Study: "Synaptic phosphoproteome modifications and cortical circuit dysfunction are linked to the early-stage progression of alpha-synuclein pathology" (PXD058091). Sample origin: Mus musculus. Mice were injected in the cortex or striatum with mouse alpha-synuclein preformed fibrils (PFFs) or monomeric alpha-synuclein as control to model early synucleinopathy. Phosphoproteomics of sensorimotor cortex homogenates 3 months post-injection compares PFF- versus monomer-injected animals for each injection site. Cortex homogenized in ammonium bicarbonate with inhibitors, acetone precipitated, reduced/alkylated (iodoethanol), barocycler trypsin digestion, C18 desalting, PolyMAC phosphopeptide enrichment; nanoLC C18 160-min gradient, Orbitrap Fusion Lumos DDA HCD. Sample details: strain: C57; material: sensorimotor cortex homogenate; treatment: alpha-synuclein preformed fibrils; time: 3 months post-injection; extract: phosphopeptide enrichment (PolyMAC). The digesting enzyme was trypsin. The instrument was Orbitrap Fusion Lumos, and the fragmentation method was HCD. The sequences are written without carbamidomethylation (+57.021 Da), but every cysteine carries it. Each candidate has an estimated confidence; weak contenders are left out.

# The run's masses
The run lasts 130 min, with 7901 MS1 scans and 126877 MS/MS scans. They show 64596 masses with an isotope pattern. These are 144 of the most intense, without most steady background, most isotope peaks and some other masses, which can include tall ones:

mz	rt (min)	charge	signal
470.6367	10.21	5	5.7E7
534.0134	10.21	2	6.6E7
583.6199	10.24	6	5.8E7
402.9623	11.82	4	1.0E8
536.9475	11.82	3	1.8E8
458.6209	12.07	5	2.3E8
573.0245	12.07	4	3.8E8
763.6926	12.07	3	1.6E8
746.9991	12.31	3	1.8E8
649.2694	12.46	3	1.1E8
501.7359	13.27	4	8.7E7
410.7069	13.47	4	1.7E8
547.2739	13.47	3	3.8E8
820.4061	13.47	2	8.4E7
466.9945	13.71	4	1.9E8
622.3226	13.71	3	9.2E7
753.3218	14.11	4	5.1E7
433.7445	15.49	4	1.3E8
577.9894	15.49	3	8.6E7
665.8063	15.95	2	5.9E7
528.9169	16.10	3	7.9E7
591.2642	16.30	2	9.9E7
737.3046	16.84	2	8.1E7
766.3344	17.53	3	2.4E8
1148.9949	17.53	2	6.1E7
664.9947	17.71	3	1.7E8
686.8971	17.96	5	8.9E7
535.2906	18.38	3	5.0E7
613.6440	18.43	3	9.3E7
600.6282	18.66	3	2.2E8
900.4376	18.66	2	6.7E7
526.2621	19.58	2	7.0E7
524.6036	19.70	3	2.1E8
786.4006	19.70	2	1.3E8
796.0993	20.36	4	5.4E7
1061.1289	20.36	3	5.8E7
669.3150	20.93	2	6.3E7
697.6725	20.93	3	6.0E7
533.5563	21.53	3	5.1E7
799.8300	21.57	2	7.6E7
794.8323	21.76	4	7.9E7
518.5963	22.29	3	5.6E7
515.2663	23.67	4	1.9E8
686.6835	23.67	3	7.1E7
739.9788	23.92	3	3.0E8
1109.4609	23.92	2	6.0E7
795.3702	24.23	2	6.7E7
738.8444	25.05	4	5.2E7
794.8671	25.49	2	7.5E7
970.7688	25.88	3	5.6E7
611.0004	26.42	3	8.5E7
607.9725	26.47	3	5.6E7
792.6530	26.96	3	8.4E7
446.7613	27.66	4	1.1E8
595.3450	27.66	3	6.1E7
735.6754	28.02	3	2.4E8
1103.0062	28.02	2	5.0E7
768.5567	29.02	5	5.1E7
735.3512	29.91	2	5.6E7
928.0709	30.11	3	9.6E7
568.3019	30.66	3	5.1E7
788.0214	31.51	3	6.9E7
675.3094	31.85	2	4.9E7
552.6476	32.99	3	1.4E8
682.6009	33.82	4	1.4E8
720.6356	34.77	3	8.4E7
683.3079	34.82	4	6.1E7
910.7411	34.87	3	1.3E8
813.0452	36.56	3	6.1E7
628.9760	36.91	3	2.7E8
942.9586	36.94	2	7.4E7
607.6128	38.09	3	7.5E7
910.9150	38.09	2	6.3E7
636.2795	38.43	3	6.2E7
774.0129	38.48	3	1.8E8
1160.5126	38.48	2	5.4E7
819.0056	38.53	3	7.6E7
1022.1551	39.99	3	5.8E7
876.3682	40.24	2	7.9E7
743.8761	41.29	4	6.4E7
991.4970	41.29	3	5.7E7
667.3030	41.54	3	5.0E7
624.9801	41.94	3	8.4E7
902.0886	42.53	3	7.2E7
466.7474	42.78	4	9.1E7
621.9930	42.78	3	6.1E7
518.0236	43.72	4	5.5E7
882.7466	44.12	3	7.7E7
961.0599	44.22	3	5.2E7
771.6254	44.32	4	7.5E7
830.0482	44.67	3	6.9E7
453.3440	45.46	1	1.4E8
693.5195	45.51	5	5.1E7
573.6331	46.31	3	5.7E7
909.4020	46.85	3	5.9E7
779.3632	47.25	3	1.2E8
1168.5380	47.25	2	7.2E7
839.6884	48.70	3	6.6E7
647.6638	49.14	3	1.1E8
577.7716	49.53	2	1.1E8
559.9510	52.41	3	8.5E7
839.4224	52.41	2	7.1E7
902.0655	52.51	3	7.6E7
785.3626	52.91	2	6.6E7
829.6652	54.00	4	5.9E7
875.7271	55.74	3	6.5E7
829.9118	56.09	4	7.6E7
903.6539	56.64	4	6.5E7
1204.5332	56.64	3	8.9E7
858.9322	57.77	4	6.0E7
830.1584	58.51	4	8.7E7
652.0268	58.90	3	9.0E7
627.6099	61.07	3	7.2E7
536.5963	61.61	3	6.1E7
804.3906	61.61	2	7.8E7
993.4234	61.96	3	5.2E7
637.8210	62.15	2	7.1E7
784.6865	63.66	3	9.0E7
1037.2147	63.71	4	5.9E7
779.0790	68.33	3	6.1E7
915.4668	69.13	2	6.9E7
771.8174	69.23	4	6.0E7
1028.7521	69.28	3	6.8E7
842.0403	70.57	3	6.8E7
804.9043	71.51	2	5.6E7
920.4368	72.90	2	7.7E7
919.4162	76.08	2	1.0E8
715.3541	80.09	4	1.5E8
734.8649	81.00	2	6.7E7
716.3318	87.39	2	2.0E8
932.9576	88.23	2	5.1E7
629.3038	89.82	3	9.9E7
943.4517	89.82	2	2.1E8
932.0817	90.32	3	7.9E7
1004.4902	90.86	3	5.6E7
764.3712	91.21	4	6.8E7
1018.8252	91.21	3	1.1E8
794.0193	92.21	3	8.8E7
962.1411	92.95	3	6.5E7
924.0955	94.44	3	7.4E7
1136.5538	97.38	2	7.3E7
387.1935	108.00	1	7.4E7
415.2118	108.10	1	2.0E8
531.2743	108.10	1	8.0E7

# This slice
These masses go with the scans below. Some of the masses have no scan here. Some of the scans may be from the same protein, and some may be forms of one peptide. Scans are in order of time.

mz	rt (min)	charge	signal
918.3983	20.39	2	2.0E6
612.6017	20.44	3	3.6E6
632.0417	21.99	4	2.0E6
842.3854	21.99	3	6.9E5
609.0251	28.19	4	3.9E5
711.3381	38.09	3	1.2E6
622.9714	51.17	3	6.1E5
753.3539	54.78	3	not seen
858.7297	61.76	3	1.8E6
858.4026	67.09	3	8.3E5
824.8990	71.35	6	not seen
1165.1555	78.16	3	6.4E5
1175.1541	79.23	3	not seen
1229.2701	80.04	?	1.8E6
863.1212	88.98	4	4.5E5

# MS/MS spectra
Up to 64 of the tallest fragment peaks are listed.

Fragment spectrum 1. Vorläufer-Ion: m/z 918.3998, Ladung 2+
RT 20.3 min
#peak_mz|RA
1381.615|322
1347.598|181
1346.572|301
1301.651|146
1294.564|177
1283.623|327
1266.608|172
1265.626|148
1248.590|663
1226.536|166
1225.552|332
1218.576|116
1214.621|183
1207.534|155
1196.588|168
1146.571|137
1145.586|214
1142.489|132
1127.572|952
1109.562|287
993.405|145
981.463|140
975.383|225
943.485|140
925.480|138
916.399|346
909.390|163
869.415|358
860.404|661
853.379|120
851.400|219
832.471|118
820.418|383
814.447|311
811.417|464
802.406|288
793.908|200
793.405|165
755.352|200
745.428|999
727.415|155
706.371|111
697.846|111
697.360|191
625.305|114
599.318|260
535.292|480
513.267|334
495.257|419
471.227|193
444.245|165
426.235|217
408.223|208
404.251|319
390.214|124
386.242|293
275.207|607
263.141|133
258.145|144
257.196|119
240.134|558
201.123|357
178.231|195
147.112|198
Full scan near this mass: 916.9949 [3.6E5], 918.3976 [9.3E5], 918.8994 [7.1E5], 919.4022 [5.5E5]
Matches: {"EVKSS(+79.97)PSES(+79.97)PLMEKK": "85%", "EVKS(+79.97)SPSES(+79.97)PLMEKK": "10%"}
Source protein: Sodium-dependent phosphate transporter 1 (Slc20a1, Q61609)
What each peak is (top candidate): y1 = 147.11, a2 = 201.12, internal EK-H2O = 240.13, y2-H2O = 257.20, internal EK = 258.15, y2 = 275.21, y3-H2O = 386.24, y3 = 404.25, b4-H2O = 426.24, b4 = 444.25, internal PLME = 471.23, b5-H3PO4 = 513.27, y4 = 535.29, internal PLMEK = 599.32, y6-H2O = 727.42, y6 = 745.43, y13-H3PO4^2 = 755.35, y7-H3PO4 = 814.45, precursor-H3PO4^2 = 869.42, precursor-H2O^2 = 909.39, y8-H3PO4 = 943.49, y10-H3PO4 = 1127.57, y10-H2O = 1207.53, y10 = 1225.55, y11-H3PO4 = 1294.56, y12-H3PO4 = 1381.62

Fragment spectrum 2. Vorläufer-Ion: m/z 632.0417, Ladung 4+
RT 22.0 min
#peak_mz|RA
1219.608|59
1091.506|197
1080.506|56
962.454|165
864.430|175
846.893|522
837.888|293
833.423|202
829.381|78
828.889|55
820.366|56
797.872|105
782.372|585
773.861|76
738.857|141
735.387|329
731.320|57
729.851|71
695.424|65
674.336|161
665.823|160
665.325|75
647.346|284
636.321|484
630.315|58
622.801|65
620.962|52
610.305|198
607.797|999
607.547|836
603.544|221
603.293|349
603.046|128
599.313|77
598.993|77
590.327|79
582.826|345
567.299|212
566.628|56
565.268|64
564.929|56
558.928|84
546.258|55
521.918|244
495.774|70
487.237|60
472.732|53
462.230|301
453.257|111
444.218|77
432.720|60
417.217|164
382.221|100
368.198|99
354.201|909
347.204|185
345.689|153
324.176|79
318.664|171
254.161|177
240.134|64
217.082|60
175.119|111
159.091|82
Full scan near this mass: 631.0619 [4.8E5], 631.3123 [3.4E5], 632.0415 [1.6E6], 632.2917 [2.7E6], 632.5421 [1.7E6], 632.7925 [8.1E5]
Matches: {"RPQANS(+79.97)VESEQKEEWGKDTAR": "99%"}
Source protein: Serine/threonine-protein kinase MARK1 (Mark1, Q8VHJ5)
What each peak is: imm W = 159.09, y1 = 175.12, internal ES = 217.08, b2 = 254.16, b6-H3PO4^2 = 318.66, y6^2 = 324.18, y3 = 347.20, b7-H3PO4^2 = 368.20, b3 = 382.22, y7^2 = 417.22, b8-H3PO4^2 = 432.72, y4-H2O = 444.22, b4 = 453.26, y4 = 462.23, y8-H2O^2 = 472.73, y13^3 = 521.92, y9^2 = 546.26, y14^3 = 564.93, y14^3+i = 565.27, b5 = 567.30, y5 = 590.33, precursor-H3PO4^4 = 607.55, precursor-H3PO4^4+i = 607.80, y10^2 = 610.31, y6-NH3 = 630.32, b6-H3PO4 = 636.32, y6 = 647.35, y11-H2O^2 = 665.33, y11-NH3^2 = 665.82, y11^2 = 674.34, y12-H2O^2 = 729.85, b7-H3PO4 = 735.39, y12^2 = 738.86, y13-NH3^2 = 773.86, y13^2 = 782.37, b14-H3PO4^2 = 797.87, y7 = 833.42, y14-H2O^2 = 837.89, y14^2 = 846.89, b8-H3PO4 = 864.43, b10-H3PO4 = 1080.51, y9 = 1091.51, y10 = 1219.61

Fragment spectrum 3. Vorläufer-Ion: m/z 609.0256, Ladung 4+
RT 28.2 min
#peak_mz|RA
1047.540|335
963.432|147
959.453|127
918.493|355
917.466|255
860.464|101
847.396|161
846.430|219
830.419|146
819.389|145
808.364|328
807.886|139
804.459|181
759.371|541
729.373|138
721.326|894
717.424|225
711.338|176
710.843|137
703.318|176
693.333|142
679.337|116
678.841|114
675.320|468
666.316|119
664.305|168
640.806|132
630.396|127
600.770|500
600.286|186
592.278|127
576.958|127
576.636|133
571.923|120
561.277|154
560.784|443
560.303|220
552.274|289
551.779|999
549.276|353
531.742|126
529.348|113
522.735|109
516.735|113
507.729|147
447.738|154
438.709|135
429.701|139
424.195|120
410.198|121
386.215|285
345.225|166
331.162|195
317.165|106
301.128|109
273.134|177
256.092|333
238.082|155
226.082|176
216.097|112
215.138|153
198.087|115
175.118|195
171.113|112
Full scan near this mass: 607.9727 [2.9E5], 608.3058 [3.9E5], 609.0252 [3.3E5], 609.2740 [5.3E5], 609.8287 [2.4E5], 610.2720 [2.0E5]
Matches: {"RSAAYN(+0.98)GPPAS(+79.97)PSHETGAFAHAR": "90%"}
Source protein: Serine/threonine-protein kinase MARK1 (Mark1, Q8VHJ5)
What each peak is: y1 = 175.12, b4 = 386.22, b5 = 549.28, y11^2 = 592.28, y12^2 = 640.81, b6 = 664.31, y13-H3PO4^2 = 675.32, a7 = 693.33, b7-H2O = 703.32, y14-H3PO4^2 = 710.84, b7 = 721.33, y7 = 729.37, y15-H3PO4^2 = 759.37, y16-H3PO4^2 = 807.89, y15^2 = 808.36, y8 = 830.42, y9 = 959.45

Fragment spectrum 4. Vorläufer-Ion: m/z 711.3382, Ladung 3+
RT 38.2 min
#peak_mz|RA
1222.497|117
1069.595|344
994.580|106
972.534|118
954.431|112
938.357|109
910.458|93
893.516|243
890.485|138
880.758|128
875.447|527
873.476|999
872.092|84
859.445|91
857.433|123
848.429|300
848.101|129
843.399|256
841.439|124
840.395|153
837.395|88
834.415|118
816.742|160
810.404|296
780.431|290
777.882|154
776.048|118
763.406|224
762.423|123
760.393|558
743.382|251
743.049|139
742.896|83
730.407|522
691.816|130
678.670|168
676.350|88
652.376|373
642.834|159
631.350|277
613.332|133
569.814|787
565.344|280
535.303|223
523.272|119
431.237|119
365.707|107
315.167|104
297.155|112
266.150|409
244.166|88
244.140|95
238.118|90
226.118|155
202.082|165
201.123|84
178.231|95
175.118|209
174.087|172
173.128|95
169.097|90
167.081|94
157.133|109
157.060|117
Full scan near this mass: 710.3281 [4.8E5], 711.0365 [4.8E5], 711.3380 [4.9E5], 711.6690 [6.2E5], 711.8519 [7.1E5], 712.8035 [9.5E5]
Matches: {"SRPSSDLNNS(+79.97)TLQSPAHLK": "65%", "SRPSS(+79.97)DLNNSTLQSPAHLK": "10%", "SRPS(+79.97)SDLNNSTLQSPAHLK": "10%"}
Source protein: Serine/threonine-protein kinase MARK1 (Mark1, Q8VHJ5)
What each peak is (top candidate): b2 = 244.14, y5 = 565.34, y6 = 652.38, precursor-H3PO4^3 = 678.67, y14-H3PO4^2 = 760.39, y7-H2O = 762.42, y7-NH3 = 763.41, y7 = 780.43, b8-NH3 = 840.40, y8 = 893.52, b9-NH3 = 954.43, y9 = 994.58

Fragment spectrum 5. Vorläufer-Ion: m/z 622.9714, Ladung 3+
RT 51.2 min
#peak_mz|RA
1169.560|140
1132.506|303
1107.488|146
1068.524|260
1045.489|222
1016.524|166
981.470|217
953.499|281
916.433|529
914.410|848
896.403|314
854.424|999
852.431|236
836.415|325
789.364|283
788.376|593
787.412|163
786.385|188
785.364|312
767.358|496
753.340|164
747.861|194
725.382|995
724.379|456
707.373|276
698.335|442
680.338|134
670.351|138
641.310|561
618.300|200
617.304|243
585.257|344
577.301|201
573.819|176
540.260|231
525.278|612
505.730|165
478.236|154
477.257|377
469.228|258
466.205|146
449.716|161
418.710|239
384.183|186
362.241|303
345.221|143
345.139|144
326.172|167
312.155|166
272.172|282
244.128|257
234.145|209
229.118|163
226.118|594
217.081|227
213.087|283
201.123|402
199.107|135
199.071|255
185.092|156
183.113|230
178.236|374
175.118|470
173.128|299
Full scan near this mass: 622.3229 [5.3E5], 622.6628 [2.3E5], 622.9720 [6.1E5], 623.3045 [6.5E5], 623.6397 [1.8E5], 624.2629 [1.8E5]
Matches: {"(+42.01)-SDKPDLSEVETFDKSK": "99%"}
Source protein: Thymosin beta 15b like (Tmsb15l, Q8C0W0)
What each peak is: internal LS-CO = 173.13, internal LS-H2O = 183.11, internal PD-CO = 185.09, internal LS = 201.12, internal PD = 213.09, a2 = 217.08, internal DL = 229.12, y2 = 234.15, internal DK = 244.13, internal PDL = 326.17, y3 = 362.24, b7-H2O^2 = 384.18, y7-H2O^2 = 418.71, y8^2 = 477.26, b5 = 585.26, precursor-NH3^3 = 617.30, internal PDLSEV = 641.31, b6-H2O = 680.34, b6 = 698.34, y6-H2O = 707.37, y6 = 725.38, y13^2 = 747.86, b13^2 = 753.34, b7-H2O = 767.36, b7 = 785.36, y7-H2O = 836.42, y7 = 854.42, b8-H2O = 896.40, b8 = 914.41, y8 = 953.50, y10 = 1169.56

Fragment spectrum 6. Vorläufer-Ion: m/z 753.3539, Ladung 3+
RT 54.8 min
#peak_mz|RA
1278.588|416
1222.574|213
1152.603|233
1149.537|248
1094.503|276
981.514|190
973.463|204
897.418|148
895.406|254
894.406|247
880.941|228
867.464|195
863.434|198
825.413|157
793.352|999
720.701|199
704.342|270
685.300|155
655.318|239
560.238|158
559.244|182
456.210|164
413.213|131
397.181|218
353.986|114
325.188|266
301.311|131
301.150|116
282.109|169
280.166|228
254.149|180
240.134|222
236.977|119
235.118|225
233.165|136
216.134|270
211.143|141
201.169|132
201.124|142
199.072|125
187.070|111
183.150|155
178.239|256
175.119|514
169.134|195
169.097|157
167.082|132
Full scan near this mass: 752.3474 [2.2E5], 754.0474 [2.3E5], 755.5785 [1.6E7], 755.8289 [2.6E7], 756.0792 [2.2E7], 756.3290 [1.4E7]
Matches: {"SKS(+79.97)DPSQLIQSLTPHSCHR": "80%", "S(+79.97)KSDPSQLIQSLTPHSCHR": "10%", "SKSDPS(+79.97)QLIQSLTPHSCHR": "10%"}
Source protein: Tumor necrosis factor alpha-induced protein 3 (Tnfaip3, Q60769)
What each peak is (top candidate): y1 = 175.12, b2 = 216.13, y6^2 = 397.18, b8-H3PO4^2 = 413.21, y4 = 559.24, precursor-H3PO4^3 = 720.70, y6 = 793.35, b8-H3PO4 = 825.41, y15^2 = 880.94, y7 = 894.41, y7+i = 895.41, y9 = 1094.50, y10 = 1222.57

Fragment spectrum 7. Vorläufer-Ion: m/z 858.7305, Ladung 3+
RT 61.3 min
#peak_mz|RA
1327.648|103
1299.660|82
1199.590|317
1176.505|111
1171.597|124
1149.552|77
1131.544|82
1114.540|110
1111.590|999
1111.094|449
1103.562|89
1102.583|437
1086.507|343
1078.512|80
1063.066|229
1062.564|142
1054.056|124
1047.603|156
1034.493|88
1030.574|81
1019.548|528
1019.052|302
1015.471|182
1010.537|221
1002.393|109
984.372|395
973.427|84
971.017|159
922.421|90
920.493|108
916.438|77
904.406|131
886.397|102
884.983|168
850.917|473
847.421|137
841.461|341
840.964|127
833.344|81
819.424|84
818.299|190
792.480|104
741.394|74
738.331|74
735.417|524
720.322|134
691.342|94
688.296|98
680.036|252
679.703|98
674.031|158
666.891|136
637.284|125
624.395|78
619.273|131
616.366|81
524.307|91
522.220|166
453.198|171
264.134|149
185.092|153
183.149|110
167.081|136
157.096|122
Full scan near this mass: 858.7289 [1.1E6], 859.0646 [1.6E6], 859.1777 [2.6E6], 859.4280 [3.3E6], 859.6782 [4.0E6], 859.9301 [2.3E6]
Matches: {"LSELDDRADALQAGASQFET(+79.97)SAAK": "40%", "LSELDDRADALQAGASQFETS(+79.97)AAK": "40%", "LSELDDRADALQAGAS(+79.97)QFETSAAK": "5%"}
Source protein: Vesicle-associated membrane protein 2 (Vamp2, P63044) (or a close relative)
What each peak is (top candidate): y13^2 = 688.30, y7 = 833.34, b9 = 1015.47, y11-H3PO4 = 1078.51, b10 = 1086.51, y12-H3PO4 = 1149.55, a11 = 1171.60, b11 = 1199.59, a12 = 1299.66, b12 = 1327.65

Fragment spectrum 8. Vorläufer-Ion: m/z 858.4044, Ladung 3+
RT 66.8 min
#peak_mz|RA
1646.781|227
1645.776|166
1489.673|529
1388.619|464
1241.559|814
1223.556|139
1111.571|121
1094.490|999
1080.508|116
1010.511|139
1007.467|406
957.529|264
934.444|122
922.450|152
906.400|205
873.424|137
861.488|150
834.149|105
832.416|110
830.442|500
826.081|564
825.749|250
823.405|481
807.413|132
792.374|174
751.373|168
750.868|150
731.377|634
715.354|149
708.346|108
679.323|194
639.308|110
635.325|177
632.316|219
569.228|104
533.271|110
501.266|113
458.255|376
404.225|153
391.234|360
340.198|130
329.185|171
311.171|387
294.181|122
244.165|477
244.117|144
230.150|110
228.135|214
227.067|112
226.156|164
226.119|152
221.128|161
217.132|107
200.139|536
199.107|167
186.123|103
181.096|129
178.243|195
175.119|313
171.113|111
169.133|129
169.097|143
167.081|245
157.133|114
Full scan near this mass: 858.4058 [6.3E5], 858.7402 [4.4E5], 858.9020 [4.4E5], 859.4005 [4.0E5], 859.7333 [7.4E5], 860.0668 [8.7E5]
Matches: {"KGESVMVVPTLS(+79.97)EEEAKQCFPK": "70%", "KGESVMVVPT(+79.97)LSEEEAKQCFPK": "20%"}
Source protein: Peroxiredoxin-6 (Prdx6, O08709)
What each peak is (top candidate): b2-NH3 = 169.10, b2 = 186.12, y2-H2O = 226.16, y2 = 244.17, y3 = 391.23, b5 = 501.27, y5 = 679.32, b7 = 731.38, y6 = 807.41, y14-H3PO4^2 = 823.41, precursor-H3PO4^3 = 825.75, precursor-H3PO4^3+i = 826.08, b8 = 830.44, y14-H3PO4 = 1645.78, y14-H3PO4+i = 1646.78
Looks chimeric with: NITFFSTNCVEGTAR (2+, m/z 858.90): y1 = 175.12, b2 = 228.14, y4 = 404.23, y5 = 533.27, y10 = 1094.49, y11 = 1241.56, y12 = 1388.62, y13 = 1489.67

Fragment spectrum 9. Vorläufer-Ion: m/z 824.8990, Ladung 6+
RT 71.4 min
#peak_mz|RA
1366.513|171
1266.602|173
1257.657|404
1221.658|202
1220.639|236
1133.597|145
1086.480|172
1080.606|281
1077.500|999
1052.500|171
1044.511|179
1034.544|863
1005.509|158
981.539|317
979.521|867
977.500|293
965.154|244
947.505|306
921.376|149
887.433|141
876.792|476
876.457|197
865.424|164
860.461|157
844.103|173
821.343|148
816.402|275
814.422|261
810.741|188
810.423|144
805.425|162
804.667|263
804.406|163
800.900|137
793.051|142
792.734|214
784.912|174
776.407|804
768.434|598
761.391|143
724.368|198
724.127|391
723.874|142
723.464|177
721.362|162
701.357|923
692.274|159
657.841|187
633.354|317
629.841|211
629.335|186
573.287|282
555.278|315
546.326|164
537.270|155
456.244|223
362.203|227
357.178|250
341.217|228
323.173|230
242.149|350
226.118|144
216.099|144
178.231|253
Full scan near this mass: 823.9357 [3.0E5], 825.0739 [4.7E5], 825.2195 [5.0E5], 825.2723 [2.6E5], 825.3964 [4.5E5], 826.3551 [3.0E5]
Matches: no peptide assigned

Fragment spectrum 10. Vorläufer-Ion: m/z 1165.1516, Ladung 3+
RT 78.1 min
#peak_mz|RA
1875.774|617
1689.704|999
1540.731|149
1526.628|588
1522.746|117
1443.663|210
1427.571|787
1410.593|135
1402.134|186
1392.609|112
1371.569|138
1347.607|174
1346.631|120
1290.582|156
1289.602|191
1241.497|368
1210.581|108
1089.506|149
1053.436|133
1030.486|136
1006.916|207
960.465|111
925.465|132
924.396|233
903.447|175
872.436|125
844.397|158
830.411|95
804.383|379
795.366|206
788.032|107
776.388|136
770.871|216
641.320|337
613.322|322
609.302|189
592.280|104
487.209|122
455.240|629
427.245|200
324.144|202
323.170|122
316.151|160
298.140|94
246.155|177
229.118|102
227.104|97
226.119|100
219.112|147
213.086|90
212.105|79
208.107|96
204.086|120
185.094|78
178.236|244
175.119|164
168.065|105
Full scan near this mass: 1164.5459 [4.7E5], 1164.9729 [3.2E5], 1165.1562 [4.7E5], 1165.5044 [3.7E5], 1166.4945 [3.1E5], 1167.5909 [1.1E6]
Matches: {"LDSMESSETSCRDLSSS(+79.97)PPGPYGQEMYVFR as its M+1 isotope": "30%", "LDSMES(+79.97)SETSCRDLSSSPPGPYGQEMYVFR as its M+1 isotope": "15%", "LDSMESS(+79.97)ETSCRDLSSSPPGPYGQEMYVFR as its M+1 isotope": "10%", "LDSMESSETSCRDLS(+79.97)SSPPGPYGQEMYVFR as its M+1 isotope": "10%"}
Source protein: 5'-AMP-activated protein kinase subunit beta-2 (Prkab2, Q6PAM0), if the peptide is right
What each peak is (top candidate): y1 = 175.12, b2 = 229.12, b3-H2O = 298.14, b3 = 316.15, y13^2 = 770.87, y6 = 844.40, b20-H3PO4^2 = 1053.44, y10 = 1289.60, y11 = 1346.63, y12 = 1443.66, y13 = 1540.73, y14-H2O = 1689.70

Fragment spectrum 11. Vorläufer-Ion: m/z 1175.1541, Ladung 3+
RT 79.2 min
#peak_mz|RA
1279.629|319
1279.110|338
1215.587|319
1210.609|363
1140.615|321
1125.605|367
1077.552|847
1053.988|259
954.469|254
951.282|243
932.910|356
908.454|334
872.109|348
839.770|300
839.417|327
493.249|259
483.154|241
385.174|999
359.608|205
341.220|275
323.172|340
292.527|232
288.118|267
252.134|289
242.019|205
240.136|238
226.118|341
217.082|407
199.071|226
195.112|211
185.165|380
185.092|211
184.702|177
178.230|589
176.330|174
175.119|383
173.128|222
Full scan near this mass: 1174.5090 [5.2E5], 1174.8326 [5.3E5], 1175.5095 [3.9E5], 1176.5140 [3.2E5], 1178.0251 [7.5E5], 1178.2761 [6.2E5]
Matches: no reliable match

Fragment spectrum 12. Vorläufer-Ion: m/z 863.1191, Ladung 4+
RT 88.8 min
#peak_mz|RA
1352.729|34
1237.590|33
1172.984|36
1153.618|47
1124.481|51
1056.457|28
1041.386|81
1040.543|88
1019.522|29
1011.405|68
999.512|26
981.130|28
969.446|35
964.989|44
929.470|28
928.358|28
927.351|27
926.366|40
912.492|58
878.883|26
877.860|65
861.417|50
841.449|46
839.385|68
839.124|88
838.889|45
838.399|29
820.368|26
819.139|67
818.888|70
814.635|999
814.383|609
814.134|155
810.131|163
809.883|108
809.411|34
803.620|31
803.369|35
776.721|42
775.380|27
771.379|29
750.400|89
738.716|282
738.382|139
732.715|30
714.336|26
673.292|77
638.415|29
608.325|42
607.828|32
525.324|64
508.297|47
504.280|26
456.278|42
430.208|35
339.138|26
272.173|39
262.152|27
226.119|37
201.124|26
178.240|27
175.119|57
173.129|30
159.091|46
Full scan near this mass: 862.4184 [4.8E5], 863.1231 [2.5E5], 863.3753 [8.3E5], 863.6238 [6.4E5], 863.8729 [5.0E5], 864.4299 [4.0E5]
Matches: {"ASRDQDS(+79.97)S(+79.97)DDERALEDWVSSETTALPRPR": "85%"}
Source protein: DDB1- and CUL4-associated factor 8 (Dcaf8, Q8N7N5)
What each peak is: imm W = 159.09, y1 = 175.12, y2 = 272.17, b4 = 430.21, y8^2 = 456.28, y4-NH3 = 508.30, y4 = 525.32, y11^2 = 607.83, y11^2+i = 608.33, y5 = 638.42, b6 = 673.29, y19^3 = 738.38, y19^3+i = 738.72, y13^2 = 750.40, y20^3 = 776.72
Looks chimeric with: SNHEEEVADLLAQIQASHITVER (3+, m/z 863.77): b3 = 339.14, y4 = 504.28, y7 = 841.45, y8 = 912.49, b9 = 1011.41, y9 = 1040.54, b10 = 1124.48, y12 = 1352.73

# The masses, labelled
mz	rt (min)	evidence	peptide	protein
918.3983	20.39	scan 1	EVKSS(+79.97)PSES(+79.97)PLMEKK (site uncertain)	Slc20a1
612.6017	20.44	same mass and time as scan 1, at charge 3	EVKSS(+79.97)PSES(+79.97)PLMEKK (site uncertain)	Slc20a1
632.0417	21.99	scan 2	RPQANS(+79.97)VESEQKEEWGKDTAR	Mark1
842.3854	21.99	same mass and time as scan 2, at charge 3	RPQANS(+79.97)VESEQKEEWGKDTAR	Mark1
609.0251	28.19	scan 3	RSAAYN(+0.98)GPPAS(+79.97)PSHETGAFAHAR	Mark1
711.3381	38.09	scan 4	SRPSSDLNNS(+79.97)TLQSPAHLK (site uncertain)	Mark1
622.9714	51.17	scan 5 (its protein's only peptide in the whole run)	(+42.01)-SDKPDLSEVETFDKSK	Tmsb15l (rests on one peptide)
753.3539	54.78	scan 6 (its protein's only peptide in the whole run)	SKS(+79.97)DPSQLIQSLTPHSCHR (site uncertain)	Tnfaip3 (rests on one peptide)
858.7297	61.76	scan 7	LSELDDRADALQAGASQFET(+79.97)SAAK (site uncertain)	Vamp2 (or a close relative)
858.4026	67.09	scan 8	KGESVMVVPTLS(+79.97)EEEAKQCFPK (site uncertain)	Prdx6
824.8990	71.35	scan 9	unlabelled	-
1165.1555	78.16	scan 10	LDSMESSETSCRDLSSS(+79.97)PPGPYGQEMYVFR as its M+1 isotope (only a guess)	Prkab2, if the peptide is right
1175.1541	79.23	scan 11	unlabelled	-
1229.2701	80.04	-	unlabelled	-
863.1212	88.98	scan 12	ASRDQDS(+79.97)S(+79.97)DDERALEDWVSSETTALPRPR	Dcaf8

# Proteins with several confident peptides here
- Scans 2, 3 and 4: 3 peptides of Serine/threonine-protein kinase MARK1 (Mark1, Q8VHJ5). These scans cover residues 390-408, 439-459 and 623-645 of its 795 residues.